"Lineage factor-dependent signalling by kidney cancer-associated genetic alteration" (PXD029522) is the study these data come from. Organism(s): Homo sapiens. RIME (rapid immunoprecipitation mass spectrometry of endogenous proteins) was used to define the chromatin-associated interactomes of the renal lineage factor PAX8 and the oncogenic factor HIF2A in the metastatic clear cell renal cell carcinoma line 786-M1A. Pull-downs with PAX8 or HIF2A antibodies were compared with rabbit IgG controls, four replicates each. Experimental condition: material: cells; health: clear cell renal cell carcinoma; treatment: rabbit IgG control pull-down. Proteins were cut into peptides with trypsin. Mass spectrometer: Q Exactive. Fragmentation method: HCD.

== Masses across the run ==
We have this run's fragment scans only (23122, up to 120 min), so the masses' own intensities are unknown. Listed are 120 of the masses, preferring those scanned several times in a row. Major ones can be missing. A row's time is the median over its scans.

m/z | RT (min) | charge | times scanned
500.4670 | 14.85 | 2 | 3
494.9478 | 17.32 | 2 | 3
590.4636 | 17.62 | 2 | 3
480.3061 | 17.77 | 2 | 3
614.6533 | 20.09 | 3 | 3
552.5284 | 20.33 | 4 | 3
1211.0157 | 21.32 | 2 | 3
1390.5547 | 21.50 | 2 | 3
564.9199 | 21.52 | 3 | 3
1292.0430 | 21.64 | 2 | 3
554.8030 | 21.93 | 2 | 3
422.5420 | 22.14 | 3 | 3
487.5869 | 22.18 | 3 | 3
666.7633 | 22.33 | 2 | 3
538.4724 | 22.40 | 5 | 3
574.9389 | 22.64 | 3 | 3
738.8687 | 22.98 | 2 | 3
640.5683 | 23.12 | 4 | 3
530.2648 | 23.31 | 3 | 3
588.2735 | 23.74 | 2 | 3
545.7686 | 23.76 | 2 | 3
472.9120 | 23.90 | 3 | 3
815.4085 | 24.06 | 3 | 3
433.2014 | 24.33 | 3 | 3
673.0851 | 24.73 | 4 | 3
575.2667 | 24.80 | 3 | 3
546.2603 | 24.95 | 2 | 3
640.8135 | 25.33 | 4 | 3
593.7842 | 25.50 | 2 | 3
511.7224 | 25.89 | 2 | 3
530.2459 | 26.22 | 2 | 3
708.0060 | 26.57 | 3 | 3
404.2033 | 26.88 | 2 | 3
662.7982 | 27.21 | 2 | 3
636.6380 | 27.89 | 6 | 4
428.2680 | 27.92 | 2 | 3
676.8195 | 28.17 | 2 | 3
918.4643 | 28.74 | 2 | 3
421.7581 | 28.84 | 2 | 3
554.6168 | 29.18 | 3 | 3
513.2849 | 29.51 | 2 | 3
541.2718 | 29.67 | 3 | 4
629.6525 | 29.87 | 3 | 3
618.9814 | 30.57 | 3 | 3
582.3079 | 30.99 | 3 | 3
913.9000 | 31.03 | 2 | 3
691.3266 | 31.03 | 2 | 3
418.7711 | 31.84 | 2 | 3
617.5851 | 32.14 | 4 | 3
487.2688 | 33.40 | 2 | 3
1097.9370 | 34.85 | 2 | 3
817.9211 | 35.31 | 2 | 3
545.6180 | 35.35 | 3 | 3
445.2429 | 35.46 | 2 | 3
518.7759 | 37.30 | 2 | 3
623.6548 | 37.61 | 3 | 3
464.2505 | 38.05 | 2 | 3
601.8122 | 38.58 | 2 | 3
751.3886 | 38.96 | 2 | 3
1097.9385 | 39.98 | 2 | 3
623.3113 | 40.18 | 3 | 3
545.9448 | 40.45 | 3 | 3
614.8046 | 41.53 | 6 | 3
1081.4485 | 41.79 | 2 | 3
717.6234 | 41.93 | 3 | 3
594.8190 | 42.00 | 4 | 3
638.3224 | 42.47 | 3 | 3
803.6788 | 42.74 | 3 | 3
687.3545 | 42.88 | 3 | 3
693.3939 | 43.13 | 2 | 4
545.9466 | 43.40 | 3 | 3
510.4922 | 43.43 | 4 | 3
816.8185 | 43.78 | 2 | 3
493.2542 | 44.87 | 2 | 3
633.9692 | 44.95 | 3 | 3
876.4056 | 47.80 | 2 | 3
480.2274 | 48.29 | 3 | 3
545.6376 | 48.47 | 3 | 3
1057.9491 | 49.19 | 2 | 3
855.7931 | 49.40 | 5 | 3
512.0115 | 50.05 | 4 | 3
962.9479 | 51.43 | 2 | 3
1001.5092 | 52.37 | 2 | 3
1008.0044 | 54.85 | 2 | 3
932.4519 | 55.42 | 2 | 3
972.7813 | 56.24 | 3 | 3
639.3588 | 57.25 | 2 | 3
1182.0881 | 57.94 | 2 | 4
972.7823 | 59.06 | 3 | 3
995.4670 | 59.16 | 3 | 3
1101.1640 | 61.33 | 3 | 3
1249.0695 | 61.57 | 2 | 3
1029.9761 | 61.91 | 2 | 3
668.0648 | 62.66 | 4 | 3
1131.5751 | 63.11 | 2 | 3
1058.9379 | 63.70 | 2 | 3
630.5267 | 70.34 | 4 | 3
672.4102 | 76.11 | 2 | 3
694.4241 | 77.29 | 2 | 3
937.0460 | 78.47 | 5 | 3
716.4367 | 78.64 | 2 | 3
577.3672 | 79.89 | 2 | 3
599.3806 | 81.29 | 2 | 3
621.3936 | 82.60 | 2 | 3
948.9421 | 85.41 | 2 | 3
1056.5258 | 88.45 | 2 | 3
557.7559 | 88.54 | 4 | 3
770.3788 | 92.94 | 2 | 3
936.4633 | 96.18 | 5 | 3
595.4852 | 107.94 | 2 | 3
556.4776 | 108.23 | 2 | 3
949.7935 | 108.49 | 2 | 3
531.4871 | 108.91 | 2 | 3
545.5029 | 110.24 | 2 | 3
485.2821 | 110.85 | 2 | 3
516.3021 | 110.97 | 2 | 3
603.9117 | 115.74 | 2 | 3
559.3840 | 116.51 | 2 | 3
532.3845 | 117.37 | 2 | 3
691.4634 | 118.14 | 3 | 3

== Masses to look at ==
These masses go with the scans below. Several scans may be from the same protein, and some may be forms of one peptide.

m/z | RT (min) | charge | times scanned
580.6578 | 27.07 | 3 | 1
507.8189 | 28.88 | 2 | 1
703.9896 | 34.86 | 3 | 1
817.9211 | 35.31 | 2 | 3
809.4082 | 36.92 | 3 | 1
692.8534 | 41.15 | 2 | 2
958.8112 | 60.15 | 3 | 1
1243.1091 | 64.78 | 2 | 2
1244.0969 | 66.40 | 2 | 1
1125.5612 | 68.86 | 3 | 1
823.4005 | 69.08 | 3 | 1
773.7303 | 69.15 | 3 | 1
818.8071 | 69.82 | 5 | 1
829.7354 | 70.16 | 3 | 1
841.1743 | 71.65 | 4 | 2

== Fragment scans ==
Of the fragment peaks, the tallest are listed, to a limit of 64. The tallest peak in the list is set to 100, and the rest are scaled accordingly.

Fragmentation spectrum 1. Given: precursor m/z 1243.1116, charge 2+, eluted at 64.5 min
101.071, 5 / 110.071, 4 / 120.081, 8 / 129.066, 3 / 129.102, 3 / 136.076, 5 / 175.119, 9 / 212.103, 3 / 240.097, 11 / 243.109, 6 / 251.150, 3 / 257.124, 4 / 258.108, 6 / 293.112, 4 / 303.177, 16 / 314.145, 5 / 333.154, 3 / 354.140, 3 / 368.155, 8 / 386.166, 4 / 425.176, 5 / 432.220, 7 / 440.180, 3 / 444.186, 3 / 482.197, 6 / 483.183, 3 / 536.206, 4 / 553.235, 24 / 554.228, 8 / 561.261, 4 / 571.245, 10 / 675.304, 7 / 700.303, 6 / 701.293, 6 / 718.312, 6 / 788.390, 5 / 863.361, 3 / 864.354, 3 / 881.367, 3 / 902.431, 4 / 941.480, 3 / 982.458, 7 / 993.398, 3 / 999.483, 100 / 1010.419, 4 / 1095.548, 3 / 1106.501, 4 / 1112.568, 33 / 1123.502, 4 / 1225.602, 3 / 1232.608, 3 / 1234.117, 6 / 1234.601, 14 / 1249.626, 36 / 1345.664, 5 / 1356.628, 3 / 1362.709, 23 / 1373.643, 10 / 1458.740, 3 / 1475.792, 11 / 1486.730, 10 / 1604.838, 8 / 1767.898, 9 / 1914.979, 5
Peptide call: EQQNAFYEILHLPNLNEEQR
Confidence: 99%
From: Immunoglobulin G-binding protein A (spa, P38507, Staphylococcus aureus), a common contaminant
Peaks accounted for: imm(Q) 101.071; imm(H) 110.071; imm(F) 120.081; imm(Y) 136.076; y1 175.119; int PN 212.103; b2-H2O 240.097; int QN 243.109; int LH 251.150; int QQ 257.124; b2 258.108; int YE 293.112; y2 303.177; int QNA 314.145; int NAF 333.154; b3-H2O 368.155; b3 386.166; y3 432.220; int FYE 440.180; b4-H2O 482.197; b4-NH3 483.183; b5-H2O 553.235; y4 561.261; b5 571.245; y5 675.304; b6-H2O 700.303; b6-NH3 701.293; b6 718.312; y6 788.390; b7-H2O 863.361; b7-NH3 864.354; y7 902.431; y8-NH3 982.458; b8-NH3 993.398; y8 999.483; b8 1010.419; y9-NH3 1095.548; y9 1112.568; b9 1123.502; y10-NH3 1232.608; prec-NH3^2 1234.601; y10 1249.626; b11-NH3 1356.628; y11 1362.709; b11 1373.643; a12 1458.740; y12 1475.792; b12 1486.730; y13 1604.838; y14 1767.898; y15 1914.979

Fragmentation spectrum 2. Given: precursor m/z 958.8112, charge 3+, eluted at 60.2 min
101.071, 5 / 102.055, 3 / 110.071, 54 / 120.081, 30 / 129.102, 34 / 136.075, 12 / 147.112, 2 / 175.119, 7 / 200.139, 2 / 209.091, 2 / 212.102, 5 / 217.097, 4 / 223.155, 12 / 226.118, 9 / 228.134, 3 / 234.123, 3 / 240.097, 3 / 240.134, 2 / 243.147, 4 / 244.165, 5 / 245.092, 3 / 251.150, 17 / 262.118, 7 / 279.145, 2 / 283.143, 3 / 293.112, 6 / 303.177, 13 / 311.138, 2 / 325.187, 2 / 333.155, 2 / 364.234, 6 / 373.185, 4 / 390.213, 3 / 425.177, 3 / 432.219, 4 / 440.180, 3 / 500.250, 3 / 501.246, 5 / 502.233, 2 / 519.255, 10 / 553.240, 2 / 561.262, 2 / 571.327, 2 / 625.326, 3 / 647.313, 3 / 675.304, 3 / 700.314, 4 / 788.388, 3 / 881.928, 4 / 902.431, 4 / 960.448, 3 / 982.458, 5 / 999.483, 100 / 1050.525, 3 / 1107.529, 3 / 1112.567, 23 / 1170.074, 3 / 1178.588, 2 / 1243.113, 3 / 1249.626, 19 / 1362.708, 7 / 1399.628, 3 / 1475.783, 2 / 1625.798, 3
Against scan 1, this peptide measures about 389.20 Da heavier. Recurring here: that scan's y5, y6, y7, y8, y9, y10, y11 and y12. Moved by the same mass: scan 1's b2 to 647.313 (b5 here), b5 to 960.448 (b8 here), b6 to 1107.529 (b9 here), b8 to 1399.628 (b11 here).
Peptide call: FNKEQQNAFYEILHLPNLNEEQR
Confidence: 99%
From: Immunoglobulin G-binding protein A (spa, P38507, Staphylococcus aureus), a common contaminant
Peaks accounted for: imm(Q) 101.071; imm(E) 102.055; imm(H) 110.071; imm(F) 120.081; imm(Y) 136.075; y1 175.119; int NL-CO 200.139; int PN 212.102; int LH-CO 223.155; int NL 228.134; a2 234.123; int NK 243.147; b2-NH3 245.092; int LH 251.150; b2 262.118; int FY-CO 283.143; int YE 293.112; y2 303.177; int FY 311.138; int LPN 325.187; int NAF 333.155; int ILH 364.234; b3-NH3 373.185; b3 390.213; y3 432.219; int FYE 440.180; y8^2 500.250; b4-H2O 501.246; b4-NH3 502.233; b4 519.255; y4 561.262; b5 647.313; y5 675.304; b11^2 700.314; y6 788.388; b14^2 881.928; y7 902.431; b8 960.448; y8-NH3 982.458; y8 999.483; y17^2 1050.525; b9 1107.529; y9 1112.567; y19-NH3^2 1170.074; y19^2 1178.588; y20^2 1243.113; y10 1249.626; y11 1362.708; b11 1399.628; y12 1475.783; b13 1625.798

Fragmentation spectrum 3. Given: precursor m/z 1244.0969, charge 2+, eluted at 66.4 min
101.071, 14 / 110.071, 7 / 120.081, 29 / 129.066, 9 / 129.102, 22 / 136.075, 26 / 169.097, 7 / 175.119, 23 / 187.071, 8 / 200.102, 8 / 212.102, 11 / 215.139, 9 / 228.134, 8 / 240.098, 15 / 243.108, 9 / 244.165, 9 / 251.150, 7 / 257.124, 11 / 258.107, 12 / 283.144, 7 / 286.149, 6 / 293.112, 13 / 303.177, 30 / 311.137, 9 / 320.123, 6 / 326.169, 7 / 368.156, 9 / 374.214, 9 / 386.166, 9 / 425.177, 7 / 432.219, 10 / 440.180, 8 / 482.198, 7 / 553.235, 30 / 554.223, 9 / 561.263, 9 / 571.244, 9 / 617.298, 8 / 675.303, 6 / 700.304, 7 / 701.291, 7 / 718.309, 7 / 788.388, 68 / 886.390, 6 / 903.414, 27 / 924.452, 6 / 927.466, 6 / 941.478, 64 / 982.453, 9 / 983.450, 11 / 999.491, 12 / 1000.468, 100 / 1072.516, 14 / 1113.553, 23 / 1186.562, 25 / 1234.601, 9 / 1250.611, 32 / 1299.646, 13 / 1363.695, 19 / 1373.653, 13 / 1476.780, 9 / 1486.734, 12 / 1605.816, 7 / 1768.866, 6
Peptide call: EQQNAFYEILHLPN[Deamidated]LNEEQR with an M+1 precursor
Confidence: 90%
From: Immunoglobulin G-binding protein A (spa, P38507, Staphylococcus aureus), a common contaminant
Peaks accounted for: imm(Q) 101.071; imm(H) 110.071; imm(F) 120.081; imm(Y) 136.075; y1 175.119; int LN 228.134; b2-H2O 240.098; int QN 243.108; int LH 251.150; int QQ 257.124; b2 258.107; int FY-CO 283.144; y2-NH3 286.149; int YE 293.112; y2 303.177; int FY 311.137; int LPN[Deamidated] 326.169; b3-H2O 368.156; b3 386.166; y3 432.219; int FYE 440.180; b4-H2O 482.198; b5-H2O 553.235; b5-NH3 554.223; y4 561.263; b5 571.244; y10-NH3^2 617.298; y5 675.303; b6-H2O 700.304; b6-NH3 701.291; b6 718.309; y6 788.388; y7-NH3 886.390; y7 903.414; y8-H2O 982.453; y8-NH3 983.450; y8 1000.468; y9 1113.553; prec-H2O^2 1234.601; y10 1250.611; y11 1363.695; b11 1373.653; y12 1476.780; b12 1486.734; y13 1605.816

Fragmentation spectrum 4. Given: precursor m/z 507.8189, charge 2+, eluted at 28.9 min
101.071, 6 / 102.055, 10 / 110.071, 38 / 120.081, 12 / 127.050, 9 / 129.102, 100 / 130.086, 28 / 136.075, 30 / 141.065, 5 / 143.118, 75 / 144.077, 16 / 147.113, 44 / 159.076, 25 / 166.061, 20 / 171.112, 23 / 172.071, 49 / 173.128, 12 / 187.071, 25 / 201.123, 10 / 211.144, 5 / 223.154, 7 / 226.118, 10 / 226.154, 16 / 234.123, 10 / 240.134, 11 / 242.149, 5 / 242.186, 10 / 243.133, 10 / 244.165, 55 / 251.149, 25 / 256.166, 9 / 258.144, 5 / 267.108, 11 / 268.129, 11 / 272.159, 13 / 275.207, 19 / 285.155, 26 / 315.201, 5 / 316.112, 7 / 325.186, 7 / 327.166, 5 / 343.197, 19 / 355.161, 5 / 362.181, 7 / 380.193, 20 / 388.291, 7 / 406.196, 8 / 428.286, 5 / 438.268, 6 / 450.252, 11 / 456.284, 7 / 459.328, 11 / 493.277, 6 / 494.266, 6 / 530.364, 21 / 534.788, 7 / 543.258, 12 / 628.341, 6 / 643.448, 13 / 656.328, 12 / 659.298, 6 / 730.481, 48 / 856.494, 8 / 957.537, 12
Peptide call: NGLSLAALKK
Confidence: 99%
From: Histone H1.5 (H1-5, P16401)
Peaks accounted for: y1-H2O 129.102; y1-NH3 130.086; a2 144.077; y1 147.113; b2 172.071; int GLS-H2O 240.134; int LAA 256.166; int GLS 258.144; b3-NH3 268.129; int SLA 272.159; y2 275.207; b3 285.155; int SLAA 343.197; b4-NH3 355.161; y3 388.291; y4 459.328; y5 530.364; y6 643.448; y7 730.481

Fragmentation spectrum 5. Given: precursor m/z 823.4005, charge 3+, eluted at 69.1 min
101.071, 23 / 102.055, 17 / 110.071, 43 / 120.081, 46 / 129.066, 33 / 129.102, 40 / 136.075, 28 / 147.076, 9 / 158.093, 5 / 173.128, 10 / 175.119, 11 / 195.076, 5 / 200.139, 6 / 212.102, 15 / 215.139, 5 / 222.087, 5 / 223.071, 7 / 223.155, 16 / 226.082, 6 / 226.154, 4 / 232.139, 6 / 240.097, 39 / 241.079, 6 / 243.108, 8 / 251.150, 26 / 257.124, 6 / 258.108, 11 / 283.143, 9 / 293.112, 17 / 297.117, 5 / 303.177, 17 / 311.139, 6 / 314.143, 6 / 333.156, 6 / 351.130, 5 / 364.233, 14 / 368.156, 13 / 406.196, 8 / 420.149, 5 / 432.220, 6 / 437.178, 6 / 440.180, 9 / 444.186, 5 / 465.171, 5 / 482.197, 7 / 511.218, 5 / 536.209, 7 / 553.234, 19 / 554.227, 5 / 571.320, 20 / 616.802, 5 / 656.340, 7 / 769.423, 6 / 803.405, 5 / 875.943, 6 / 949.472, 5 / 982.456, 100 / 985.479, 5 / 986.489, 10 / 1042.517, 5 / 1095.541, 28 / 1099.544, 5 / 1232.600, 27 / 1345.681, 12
Peptide call: EQQNAFYEILHLPN[Ammonia-loss]LNEEQR
Confidence: 35%
Other contenders: EQQNAFYEILHLPNLN[Ammonia-loss]EEQR (confidence 35%); anything else (confidence 30%)
From: Immunoglobulin G-binding protein A (spa, P38507, Staphylococcus aureus), a common contaminant, if the peptide is right
Peaks accounted for under the best match: imm(Q) 101.071; a1 102.055; imm(H) 110.071; imm(F) 120.081; imm(Y) 136.075; y1-NH3 158.093; y1 175.119; int PN[Ammonia-loss] 195.076; int LH-CO 223.155; b2-H2O 240.097; b2-NH3 241.079; int QN 243.108; int LH 251.150; int QQ 257.124; b2 258.108; int FY-CO 283.143; int YE 293.112; y2 303.177; int FY 311.139; int QNA 314.143; int NAF 333.156; int ILH 364.233; b3-H2O 368.156; int YEI 406.196; y3 432.220; int FYE 440.180; b4-H2O 482.197; int AFYE 511.218; b5-H2O 553.234; y10^2 616.802; y14^2 875.943; y15^2 949.472; y8 982.456; y9 1095.541; y10 1232.600; y11 1345.681

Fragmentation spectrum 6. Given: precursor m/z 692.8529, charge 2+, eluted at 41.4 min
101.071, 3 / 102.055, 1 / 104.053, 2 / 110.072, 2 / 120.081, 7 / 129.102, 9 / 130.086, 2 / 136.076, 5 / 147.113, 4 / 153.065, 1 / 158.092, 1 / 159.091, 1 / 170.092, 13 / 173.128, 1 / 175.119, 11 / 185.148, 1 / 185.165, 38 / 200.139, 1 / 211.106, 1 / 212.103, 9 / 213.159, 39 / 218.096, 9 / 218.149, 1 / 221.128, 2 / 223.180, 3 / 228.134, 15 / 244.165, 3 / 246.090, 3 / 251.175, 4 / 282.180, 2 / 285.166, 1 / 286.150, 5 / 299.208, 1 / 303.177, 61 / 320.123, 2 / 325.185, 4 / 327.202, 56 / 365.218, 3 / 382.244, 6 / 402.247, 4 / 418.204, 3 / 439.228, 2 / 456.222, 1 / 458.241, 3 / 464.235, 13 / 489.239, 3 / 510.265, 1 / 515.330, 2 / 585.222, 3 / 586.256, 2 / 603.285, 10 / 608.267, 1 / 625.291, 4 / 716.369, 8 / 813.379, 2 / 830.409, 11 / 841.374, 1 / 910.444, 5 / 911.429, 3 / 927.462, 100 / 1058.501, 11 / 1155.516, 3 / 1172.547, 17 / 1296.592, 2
Peptide call: VINQ[Deamidated]M[Oxidation]LEFAFR
Confidence: 95%
From: Transcription initiation factor TFIID subunit 9B (TAF9B, Q9HBM6) (or a close relative)
Peaks accounted for: imm(E) 102.055; imm(M) 104.053; imm(F) 120.081; y1-NH3 158.092; y1 175.119; a2 185.165; b2 213.159; a3 299.208; b3 327.202; y7-H2O^2 456.222; b5-NH3 586.256; b5 603.285; b6 716.369; y7-H2O 911.429; y8 1058.501; y9-NH3 1155.516; y9 1172.547

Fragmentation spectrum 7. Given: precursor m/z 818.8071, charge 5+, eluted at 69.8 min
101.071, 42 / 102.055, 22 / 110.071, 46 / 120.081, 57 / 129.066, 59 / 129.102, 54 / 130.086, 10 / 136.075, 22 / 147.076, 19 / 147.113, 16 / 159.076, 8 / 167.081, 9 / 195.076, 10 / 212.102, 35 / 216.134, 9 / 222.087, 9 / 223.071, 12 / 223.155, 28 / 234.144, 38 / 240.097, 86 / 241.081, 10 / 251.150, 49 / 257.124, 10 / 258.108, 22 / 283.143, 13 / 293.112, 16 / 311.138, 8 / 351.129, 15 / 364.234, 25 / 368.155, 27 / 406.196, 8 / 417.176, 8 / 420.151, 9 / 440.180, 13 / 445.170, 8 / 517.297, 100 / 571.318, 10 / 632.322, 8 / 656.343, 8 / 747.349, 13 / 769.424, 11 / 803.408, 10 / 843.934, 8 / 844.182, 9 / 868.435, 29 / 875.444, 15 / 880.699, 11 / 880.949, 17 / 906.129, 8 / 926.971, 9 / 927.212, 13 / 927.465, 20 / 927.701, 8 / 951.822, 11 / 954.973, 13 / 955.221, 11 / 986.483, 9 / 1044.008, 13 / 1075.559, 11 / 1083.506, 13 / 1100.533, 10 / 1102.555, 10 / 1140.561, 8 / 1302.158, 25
Peptide call: EQQN[Deamidated]AFYEILHLPNLTEEQRN[Deamidated]GFIQSLKDDPSVSK
Confidence: 40%
Other contenders: EQQNAFYEILHLPNLTEEQRN[Deamidated]GFIQ[Deamidated]SLKDDPSVSK (confidence 10%); EQQN[Deamidated]AFYEILHLPN[Deamidated]LTEEQRNGFIQSLKDDPSVSK (confidence 10%); EQQNAFYEILHLPN[Deamidated]LTEEQRN[Deamidated]GFIQSLKDDPSVSK (confidence 10%); anything else (confidence 30%)
From: Immunoglobulin G-binding protein A (spa, P38507, Staphylococcus aureus), a common contaminant, if the peptide is right
Peaks accounted for under the best match: imm(Q) 101.071; a1 102.055; imm(H) 110.071; imm(F) 120.081; y1-H2O 129.102; y1-NH3 130.086; imm(Y) 136.075; y1 147.113; int PN 212.102; y2-H2O 216.134; int LH-CO 223.155; y2 234.144; b2-H2O 240.097; b2-NH3 241.081; int LH 251.150; int QQ 257.124; b2 258.108; int FY-CO 283.143; int YE 293.112; int FY 311.138; int ILH 364.234; b3-H2O 368.155; int YEI 406.196; int FYE 440.180; y5 517.297; y6 632.322; y7 747.349; y23^3 868.435; y8 875.444; y24^3 906.129; y25^3 951.822; y10 1075.559; y23^2 1302.158

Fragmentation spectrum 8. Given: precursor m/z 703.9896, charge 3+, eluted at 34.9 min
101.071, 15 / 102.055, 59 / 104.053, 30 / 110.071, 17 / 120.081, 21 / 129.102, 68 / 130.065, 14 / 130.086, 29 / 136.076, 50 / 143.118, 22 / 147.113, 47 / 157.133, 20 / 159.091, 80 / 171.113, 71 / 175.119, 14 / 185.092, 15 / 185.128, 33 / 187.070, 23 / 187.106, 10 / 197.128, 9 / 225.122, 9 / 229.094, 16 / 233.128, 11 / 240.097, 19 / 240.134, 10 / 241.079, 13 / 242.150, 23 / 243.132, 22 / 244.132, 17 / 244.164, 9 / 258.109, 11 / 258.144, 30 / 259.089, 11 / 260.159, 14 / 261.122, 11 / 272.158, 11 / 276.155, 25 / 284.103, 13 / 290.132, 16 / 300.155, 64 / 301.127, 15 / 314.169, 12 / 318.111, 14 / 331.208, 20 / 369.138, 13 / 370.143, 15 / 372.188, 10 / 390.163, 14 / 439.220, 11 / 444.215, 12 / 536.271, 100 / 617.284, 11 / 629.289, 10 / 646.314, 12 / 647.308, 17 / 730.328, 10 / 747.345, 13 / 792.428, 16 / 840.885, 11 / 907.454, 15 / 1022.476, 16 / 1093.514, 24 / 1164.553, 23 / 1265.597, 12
Peptide call: LGEMWNNTAADDKQPYEK
Confidence: 99%
From: High mobility group protein B1 (HMGB1, P09429)
Peaks accounted for: imm(Q) 101.071; imm(E) 102.055; imm(M) 104.053; y1-H2O 129.102; y1-NH3 130.086; imm(Y) 136.076; a2 143.118; y1 147.113; imm(W) 159.091; b2 171.113; int GE 187.070; int NN 229.094; int PY-CO 233.128; int AAD 258.109; y2-H2O 258.144; int PY 261.122; a3 272.158; y2 276.155; b3 300.155; int WN 301.127; int GEM 318.111; int DKQ 372.188; int PYE 390.163; y3 439.220; y4 536.271; y5-H2O 646.314; y5-NH3 647.308; y13^2 747.345; y6 792.428; y7 907.454; y8 1022.476; y9 1093.514; y10 1164.553; y11 1265.597

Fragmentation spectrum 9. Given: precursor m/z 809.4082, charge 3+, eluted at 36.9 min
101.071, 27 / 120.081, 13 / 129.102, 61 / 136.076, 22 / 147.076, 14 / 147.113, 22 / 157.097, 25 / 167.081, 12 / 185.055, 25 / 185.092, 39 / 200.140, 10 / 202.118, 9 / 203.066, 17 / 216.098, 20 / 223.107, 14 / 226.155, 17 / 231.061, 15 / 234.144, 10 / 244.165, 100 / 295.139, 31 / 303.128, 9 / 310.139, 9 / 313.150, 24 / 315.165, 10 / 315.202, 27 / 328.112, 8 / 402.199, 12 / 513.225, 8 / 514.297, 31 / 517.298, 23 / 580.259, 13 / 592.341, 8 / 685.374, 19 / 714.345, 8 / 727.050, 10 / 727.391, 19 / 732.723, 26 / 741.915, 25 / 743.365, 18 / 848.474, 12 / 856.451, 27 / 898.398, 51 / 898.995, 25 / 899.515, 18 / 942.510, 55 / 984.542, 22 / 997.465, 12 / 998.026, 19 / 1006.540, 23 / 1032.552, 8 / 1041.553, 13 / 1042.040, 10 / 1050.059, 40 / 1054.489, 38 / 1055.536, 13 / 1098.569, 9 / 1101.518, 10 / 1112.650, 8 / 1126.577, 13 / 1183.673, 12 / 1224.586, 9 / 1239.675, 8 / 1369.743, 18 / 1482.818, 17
Peptide call: unknown

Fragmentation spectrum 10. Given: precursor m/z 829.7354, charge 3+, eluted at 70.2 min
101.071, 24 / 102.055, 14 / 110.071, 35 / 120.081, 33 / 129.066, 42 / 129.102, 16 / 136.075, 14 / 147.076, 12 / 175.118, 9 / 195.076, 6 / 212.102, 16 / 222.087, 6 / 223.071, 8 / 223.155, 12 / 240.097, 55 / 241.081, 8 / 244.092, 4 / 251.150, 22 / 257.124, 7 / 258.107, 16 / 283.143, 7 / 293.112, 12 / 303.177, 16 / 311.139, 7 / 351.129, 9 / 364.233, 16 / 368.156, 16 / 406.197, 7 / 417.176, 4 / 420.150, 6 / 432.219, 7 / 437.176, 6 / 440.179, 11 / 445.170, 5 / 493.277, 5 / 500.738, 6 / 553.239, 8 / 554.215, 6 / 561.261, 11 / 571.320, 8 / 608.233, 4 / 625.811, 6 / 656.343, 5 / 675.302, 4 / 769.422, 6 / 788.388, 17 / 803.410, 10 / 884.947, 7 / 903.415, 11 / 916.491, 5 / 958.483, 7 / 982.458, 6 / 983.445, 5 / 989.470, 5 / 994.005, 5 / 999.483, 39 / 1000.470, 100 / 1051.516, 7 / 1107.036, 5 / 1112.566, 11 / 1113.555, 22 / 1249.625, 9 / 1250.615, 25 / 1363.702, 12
Peptide call: EQQNAFYEILHLPN[Deamidated]LNEEQR with an M+1 precursor
Confidence: 80%
Other contenders: EQQN[Deamidated]AFYEILHLPN[Deamidated]LNEEQR (confidence 10%)
From: Immunoglobulin G-binding protein A (spa, P38507, Staphylococcus aureus), a common contaminant
Peaks accounted for under the best match: imm(Q) 101.071; a1 102.055; imm(H) 110.071; imm(F) 120.081; imm(Y) 136.075; y1 175.118; int LH-CO 223.155; b2-H2O 240.097; b2-NH3 241.081; int NE 244.092; int LH 251.150; int QQ 257.124; b2 258.107; int FY-CO 283.143; int YE 293.112; y2 303.177; int FY 311.139; int ILH 364.233; b3-H2O 368.156; int YEI 406.197; y3 432.219; int FYE 440.179; int EILH 493.277; y8^2 500.738; b5-H2O 553.239; b5-NH3 554.215; y4 561.261; y10^2 625.811; y5 675.302; y6 788.388; y13^2 803.410; y14^2 884.947; y7 903.415; y15^2 958.483; y8-H2O 982.458; y8-NH3 983.445; y16^2 994.005; y8 1000.470; y9 1113.555; y10 1250.615; y11 1363.702

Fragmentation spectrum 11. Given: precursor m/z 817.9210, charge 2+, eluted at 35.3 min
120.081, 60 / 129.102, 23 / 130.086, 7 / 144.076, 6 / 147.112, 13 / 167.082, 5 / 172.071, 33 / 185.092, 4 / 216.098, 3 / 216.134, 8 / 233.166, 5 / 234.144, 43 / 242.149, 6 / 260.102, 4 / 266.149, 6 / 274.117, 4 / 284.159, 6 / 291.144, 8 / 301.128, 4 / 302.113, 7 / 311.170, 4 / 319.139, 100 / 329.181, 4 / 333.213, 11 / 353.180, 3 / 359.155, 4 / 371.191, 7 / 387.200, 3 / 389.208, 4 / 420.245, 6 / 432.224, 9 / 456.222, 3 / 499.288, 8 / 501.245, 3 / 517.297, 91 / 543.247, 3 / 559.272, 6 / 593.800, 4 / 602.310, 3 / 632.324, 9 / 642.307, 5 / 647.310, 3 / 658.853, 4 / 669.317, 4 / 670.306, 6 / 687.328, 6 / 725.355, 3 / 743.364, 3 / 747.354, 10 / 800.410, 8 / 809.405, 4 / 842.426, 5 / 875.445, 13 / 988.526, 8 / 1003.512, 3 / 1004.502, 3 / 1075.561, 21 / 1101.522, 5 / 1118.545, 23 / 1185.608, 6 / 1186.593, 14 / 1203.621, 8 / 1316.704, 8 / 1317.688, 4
Peptide call: NGFIQSLKDDPSVSK
Confidence: 99%
From: Immunoglobulin G-binding protein A (spa, P38507, Staphylococcus aureus), a common contaminant
Peaks accounted for: imm(F) 120.081; y1-H2O 129.102; y1-NH3 130.086; a2 144.076; y1 147.112; int PS-H2O 167.082; b2 172.071; int PS 185.092; int QS 216.098; y2-H2O 216.134; y2 234.144; int IQ 242.149; int PSV-H2O 266.149; int PSV 284.159; a3 291.144; b3-H2O 301.128; b3-NH3 302.113; int IQS-H2O 311.170; b3 319.139; int IQS 329.181; y3 333.213; int KDD 359.155; int PSVS 371.191; y4 420.245; b4 432.224; y5-H2O 499.288; y5 517.297; y11-NH3^2 593.800; y11^2 602.310; y6 632.324; b6 647.310; y12^2 658.853; b7-NH3 743.364; y7 747.354; prec-NH3^2 809.405; y8 875.445; y9 988.526; b9 1003.512; y10 1075.561; b10-NH3 1101.522; b10 1118.545; y11-H2O 1185.608; y11-NH3 1186.593; y11 1203.621; y12 1316.704

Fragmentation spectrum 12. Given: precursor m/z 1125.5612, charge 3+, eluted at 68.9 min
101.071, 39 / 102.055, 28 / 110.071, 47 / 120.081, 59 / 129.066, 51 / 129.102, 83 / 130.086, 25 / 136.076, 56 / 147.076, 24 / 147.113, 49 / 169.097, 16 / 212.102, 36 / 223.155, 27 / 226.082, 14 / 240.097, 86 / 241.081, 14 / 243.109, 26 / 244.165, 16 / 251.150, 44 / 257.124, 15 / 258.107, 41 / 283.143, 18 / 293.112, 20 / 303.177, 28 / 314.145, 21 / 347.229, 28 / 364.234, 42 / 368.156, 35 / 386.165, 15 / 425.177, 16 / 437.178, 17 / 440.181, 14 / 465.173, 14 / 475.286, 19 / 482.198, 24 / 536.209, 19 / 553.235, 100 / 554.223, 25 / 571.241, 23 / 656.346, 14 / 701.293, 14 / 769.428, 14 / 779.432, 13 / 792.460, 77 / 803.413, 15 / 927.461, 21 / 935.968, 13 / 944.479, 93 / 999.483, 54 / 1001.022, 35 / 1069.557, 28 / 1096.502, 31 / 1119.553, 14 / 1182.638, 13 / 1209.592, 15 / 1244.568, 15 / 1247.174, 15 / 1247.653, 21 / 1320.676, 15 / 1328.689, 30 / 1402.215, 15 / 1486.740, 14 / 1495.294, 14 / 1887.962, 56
Peptide call: EQQNAFYEILHLPNLNEEQRN[Deamidated]GFIQSLK with an M+1 precursor
Confidence: 90%
From: Immunoglobulin G-binding protein A (spa, P38507, Staphylococcus aureus), a common contaminant
Peaks accounted for: imm(Q) 101.071; a1 102.055; imm(H) 110.071; imm(F) 120.081; y1-H2O 129.102; y1-NH3 130.086; imm(Y) 136.076; y1 147.113; int PN 212.102; int LH-CO 223.155; b2-H2O 240.097; b2-NH3 241.081; int QN 243.109; int LH 251.150; int QQ 257.124; b2 258.107; int YE 293.112; int QNA 314.145; y3 347.229; int ILH 364.234; b3-H2O 368.156; b3 386.165; int FYE 440.181; y4 475.286; b4-H2O 482.198; b5-H2O 553.235; b5-NH3 554.223; b5 571.241; b6-NH3 701.293; y7 792.460; y16-NH3^2 935.968; y16^2 944.479; y17^2 1001.022; y18^2 1069.557; prec-NH3^3 1119.553; y20^2 1182.638; y21^2 1247.174; y11 1320.676; y22^2 1328.689; y23^2 1402.215; b12 1486.740; y16 1887.962

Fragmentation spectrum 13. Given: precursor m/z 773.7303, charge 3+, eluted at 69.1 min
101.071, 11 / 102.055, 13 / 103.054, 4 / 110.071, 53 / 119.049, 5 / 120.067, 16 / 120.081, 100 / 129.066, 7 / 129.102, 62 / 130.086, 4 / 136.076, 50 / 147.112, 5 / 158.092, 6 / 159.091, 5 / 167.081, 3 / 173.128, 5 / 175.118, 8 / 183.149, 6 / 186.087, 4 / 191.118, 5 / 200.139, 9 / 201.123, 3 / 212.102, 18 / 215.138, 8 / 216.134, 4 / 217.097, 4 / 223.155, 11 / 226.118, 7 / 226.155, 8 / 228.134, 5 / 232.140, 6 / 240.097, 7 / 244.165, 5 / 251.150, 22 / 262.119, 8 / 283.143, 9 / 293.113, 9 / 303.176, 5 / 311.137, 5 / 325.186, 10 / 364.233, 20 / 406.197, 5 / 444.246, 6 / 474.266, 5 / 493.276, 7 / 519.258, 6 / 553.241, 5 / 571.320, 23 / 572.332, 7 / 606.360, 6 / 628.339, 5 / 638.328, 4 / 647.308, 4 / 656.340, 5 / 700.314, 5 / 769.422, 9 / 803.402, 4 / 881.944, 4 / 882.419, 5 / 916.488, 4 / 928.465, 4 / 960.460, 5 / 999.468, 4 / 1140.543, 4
Peptide call: FNKEQQNAFYEILHLPNLT
Confidence: 65%
Other contenders: anything else (confidence 35%)
From: Immunoglobulin G-binding protein A (spa, P38507, Staphylococcus aureus), a common contaminant, if the peptide is right
Peaks accounted for: imm(Q) 101.071; y1-H2O 102.055; imm(H) 110.071; y1 120.067; imm(F) 120.081; imm(Y) 136.076; int NA-CO 158.092; int NA 186.087; int NL-CO 200.139; int PN 212.102; y2-H2O 215.138; int LH-CO 223.155; int NL 228.134; int LH 251.150; b2 262.119; int YE 293.113; int LPN 325.186; int ILH 364.233; int YEI 406.197; y4 444.246; int EILH 493.276; b4 519.258; b5 647.308; b11^2 700.314; b14^2 881.944; b8 960.460

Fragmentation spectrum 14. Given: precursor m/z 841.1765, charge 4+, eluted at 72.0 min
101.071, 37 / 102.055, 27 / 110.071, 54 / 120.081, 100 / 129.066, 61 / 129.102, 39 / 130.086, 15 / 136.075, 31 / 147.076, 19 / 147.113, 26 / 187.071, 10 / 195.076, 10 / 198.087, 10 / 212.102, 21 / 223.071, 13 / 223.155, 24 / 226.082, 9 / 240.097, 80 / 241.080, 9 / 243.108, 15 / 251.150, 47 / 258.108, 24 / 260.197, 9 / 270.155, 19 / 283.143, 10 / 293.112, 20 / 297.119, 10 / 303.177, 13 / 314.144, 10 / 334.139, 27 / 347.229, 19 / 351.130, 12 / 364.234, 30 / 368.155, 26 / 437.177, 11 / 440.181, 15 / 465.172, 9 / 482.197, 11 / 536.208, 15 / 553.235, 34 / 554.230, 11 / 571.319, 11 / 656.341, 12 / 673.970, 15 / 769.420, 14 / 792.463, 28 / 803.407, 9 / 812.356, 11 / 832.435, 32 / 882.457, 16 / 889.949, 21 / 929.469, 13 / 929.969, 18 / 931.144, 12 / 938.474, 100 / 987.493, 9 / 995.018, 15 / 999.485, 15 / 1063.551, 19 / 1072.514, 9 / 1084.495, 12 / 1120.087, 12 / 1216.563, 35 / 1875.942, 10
Peptide call: EQQNAFYEILHLPN[Deamidated]LTEEQRN[Deamidated]GFIQSLK
Confidence: 85%
Other contenders: anything else (confidence 15%)
From: Immunoglobulin G-binding protein A (spa, P38507, Staphylococcus aureus), a common contaminant
Peaks accounted for: imm(Q) 101.071; a1 102.055; imm(H) 110.071; imm(F) 120.081; y1-H2O 129.102; y1-NH3 130.086; imm(Y) 136.075; y1 147.113; int LH-CO 223.155; b2-H2O 240.097; b2-NH3 241.080; int QN 243.108; int LH 251.150; b2 258.108; y2 260.197; int YE 293.112; int QNA 314.144; y3 347.229; int ILH 364.234; b3-H2O 368.155; int FYE 440.181; b4-H2O 482.197; b5-H2O 553.235; y7 792.463; y14^2 832.435; y15^2 889.949; y16-H2O^2 929.469; y16-NH3^2 929.969; y23^3 931.144; y16^2 938.474; y17^2 995.018; y18^2 1063.551; y19^2 1120.087; y16 1875.942

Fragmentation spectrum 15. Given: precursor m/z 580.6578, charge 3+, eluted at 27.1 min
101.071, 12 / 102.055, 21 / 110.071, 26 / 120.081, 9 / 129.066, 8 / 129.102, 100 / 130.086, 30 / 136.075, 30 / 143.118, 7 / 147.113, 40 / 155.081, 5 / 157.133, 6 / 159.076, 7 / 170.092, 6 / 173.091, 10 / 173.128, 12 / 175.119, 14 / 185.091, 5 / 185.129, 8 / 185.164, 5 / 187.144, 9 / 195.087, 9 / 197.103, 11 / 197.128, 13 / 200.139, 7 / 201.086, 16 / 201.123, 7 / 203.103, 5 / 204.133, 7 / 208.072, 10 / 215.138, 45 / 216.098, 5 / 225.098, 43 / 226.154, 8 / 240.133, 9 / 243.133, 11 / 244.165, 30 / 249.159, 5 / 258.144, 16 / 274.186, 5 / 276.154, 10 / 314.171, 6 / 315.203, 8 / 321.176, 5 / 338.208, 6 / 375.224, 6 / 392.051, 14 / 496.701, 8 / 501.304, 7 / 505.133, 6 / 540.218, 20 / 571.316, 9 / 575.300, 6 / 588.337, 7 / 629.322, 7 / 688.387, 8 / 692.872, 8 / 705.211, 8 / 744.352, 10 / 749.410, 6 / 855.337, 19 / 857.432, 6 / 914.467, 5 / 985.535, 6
Peptide call: EILAEAKKLN[Deamidated]DAQAPK
Confidence: 95%
From: Immunoglobulin G-binding protein A (spa, P38507, Staphylococcus aureus), a common contaminant
Peaks accounted for: imm(Q) 101.071; a1 102.055; y1-H2O 129.102; y1-NH3 130.086; y1 147.113; a2 215.138; y2-H2O 226.154; b2 243.133; y2 244.165; int LAE 314.171; y3 315.203; b3-H2O 338.208; y6 629.322; y13^2 692.872; y7 744.352; y14^2 749.410; y8 857.432; y9 985.535

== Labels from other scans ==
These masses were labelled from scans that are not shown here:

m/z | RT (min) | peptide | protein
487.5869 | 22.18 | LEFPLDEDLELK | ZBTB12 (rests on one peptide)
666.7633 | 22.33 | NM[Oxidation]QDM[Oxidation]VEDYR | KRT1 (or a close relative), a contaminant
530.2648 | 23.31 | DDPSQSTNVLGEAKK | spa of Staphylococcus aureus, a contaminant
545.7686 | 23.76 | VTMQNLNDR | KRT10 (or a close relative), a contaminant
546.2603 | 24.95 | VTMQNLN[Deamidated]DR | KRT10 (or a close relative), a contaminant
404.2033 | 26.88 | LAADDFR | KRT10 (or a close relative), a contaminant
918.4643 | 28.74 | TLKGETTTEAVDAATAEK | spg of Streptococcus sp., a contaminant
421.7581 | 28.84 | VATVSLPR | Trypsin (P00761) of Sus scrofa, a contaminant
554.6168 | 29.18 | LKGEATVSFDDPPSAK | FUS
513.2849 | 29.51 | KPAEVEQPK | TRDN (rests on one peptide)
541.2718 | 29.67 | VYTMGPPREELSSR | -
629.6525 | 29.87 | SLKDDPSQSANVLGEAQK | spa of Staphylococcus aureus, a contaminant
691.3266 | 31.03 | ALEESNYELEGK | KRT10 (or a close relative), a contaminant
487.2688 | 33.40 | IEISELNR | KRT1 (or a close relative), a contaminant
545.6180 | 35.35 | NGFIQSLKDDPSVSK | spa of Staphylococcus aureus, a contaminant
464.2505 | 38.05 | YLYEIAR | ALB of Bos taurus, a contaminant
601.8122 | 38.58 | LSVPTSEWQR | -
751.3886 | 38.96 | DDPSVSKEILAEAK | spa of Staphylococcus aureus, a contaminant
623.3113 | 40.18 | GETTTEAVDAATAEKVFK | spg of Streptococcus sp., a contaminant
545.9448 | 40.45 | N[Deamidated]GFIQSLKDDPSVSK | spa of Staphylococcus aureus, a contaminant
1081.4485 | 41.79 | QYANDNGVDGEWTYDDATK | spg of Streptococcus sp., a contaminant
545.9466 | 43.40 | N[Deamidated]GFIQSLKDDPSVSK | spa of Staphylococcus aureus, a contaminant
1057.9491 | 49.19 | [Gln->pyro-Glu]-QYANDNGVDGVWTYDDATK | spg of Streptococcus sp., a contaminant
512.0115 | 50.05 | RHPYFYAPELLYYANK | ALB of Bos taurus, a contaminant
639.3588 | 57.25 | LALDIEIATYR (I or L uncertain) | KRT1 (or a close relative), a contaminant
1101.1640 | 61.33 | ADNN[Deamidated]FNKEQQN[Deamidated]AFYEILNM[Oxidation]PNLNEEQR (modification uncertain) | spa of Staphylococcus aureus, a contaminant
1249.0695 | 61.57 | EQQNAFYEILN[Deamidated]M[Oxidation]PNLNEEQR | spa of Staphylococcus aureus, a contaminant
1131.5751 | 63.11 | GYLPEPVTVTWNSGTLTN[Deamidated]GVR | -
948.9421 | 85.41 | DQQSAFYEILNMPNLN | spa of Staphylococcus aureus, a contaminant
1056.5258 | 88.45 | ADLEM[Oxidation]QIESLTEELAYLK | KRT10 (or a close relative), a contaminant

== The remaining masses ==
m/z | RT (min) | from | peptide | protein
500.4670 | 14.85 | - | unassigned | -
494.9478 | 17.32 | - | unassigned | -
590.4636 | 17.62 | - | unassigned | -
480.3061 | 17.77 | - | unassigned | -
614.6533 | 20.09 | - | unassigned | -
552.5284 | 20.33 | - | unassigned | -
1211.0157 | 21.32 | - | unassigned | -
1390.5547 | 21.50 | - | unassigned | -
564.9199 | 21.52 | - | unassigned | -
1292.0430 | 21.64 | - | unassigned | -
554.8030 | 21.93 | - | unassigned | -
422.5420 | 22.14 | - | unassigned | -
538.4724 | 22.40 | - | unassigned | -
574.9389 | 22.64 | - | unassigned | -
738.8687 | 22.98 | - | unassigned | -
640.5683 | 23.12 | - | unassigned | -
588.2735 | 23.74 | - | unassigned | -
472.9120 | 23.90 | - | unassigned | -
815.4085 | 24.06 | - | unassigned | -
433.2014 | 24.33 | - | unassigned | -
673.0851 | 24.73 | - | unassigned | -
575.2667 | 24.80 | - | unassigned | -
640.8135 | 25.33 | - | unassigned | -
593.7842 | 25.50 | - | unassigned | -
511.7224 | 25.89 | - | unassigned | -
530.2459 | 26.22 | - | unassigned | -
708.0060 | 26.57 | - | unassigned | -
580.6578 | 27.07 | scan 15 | EILAEAKKLN[Deamidated]DAQAPK | spa of Staphylococcus aureus, a contaminant
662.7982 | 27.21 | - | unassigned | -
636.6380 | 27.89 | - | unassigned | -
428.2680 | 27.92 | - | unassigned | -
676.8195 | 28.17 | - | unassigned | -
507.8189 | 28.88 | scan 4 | NGLSLAALKK | H1-5
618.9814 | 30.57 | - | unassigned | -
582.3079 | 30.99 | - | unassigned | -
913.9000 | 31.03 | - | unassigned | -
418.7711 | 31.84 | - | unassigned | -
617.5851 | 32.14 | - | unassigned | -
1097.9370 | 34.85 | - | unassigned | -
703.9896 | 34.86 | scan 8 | LGEMWNNTAADDKQPYEK | HMGB1
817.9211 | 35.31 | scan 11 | NGFIQSLKDDPSVSK | spa of Staphylococcus aureus, a contaminant
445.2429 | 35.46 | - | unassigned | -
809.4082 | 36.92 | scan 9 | unassigned | -
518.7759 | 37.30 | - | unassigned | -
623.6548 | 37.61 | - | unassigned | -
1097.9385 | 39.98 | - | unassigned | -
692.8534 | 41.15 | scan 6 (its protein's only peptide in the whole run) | VINQ[Deamidated]M[Oxidation]LEFAFR | TAF9B (or a close relative) (rests on one peptide)
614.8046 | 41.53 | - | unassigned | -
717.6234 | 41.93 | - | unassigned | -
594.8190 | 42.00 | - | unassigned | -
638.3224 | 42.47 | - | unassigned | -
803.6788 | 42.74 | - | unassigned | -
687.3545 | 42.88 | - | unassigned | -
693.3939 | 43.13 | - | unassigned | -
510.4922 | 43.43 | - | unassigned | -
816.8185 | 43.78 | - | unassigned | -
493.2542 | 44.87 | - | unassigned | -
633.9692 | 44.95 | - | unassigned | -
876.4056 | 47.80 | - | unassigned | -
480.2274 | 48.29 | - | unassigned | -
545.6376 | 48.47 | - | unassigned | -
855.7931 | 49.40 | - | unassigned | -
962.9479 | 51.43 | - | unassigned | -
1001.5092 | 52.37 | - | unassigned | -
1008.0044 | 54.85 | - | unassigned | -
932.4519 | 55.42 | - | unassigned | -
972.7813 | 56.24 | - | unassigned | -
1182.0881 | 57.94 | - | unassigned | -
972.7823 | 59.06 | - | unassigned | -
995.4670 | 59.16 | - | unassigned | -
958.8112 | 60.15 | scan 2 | FNKEQQNAFYEILHLPNLNEEQR | spa of Staphylococcus aureus, a contaminant
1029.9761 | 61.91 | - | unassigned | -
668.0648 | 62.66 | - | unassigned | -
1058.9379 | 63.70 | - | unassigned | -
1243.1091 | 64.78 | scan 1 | EQQNAFYEILHLPNLNEEQR | spa of Staphylococcus aureus, a contaminant
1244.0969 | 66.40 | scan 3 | EQQNAFYEILHLPN[Deamidated]LNEEQR with an M+1 precursor | spa of Staphylococcus aureus, a contaminant
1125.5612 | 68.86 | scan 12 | EQQNAFYEILHLPNLNEEQRN[Deamidated]GFIQSLK with an M+1 precursor | spa of Staphylococcus aureus, a contaminant
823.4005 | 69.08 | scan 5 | EQQNAFYEILHLPN[Ammonia-loss]LNEEQR (only a guess) | spa of Staphylococcus aureus, a contaminant, if the peptide is right
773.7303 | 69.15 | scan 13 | FNKEQQNAFYEILHLPNLT (uncertain) | spa of Staphylococcus aureus, a contaminant, if the peptide is right
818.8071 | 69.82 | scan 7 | EQQN[Deamidated]AFYEILHLPNLTEEQRN[Deamidated]GFIQSLKDDPSVSK (only a guess) | spa of Staphylococcus aureus, a contaminant, if the peptide is right
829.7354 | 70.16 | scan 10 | EQQNAFYEILHLPN[Deamidated]LNEEQR with an M+1 precursor (uncertain) | spa of Staphylococcus aureus, a contaminant
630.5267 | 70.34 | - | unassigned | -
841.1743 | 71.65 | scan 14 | EQQNAFYEILHLPN[Deamidated]LTEEQRN[Deamidated]GFIQSLK | spa of Staphylococcus aureus, a contaminant
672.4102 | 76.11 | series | likely a PEG-type polymer or detergent, in a series with steps of C2H4O | -
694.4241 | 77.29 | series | likely a PEG-type polymer or detergent, in a series with steps of C2H4O | -
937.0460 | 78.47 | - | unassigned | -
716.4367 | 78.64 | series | likely a PEG-type polymer or detergent, in a series with steps of C2H4O | -
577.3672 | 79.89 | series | likely a PEG-type polymer or detergent, in a series with steps of C2H4O | -
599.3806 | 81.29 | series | likely a PEG-type polymer or detergent, in a series with steps of C2H4O | -
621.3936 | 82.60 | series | likely a PEG-type polymer or detergent, in a series with steps of C2H4O | -
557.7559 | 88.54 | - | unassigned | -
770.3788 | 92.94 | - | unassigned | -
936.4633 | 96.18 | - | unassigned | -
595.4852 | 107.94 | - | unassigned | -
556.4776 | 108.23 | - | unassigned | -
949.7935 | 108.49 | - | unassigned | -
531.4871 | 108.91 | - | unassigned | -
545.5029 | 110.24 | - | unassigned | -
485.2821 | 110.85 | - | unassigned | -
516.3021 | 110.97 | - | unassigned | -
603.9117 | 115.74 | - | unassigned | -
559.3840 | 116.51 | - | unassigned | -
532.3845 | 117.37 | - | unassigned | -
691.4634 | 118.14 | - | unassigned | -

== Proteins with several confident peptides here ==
- Scans 1, 2, 3, 10, 11, 12, 14 and 15: 6 peptides of Immunoglobulin G-binding protein A (spa, P38507, Staphylococcus aureus), a common contaminant. These scans cover residues 216-246 and 277-327 of its 508 residues. Scans 5, 7 and 13 may belong here too.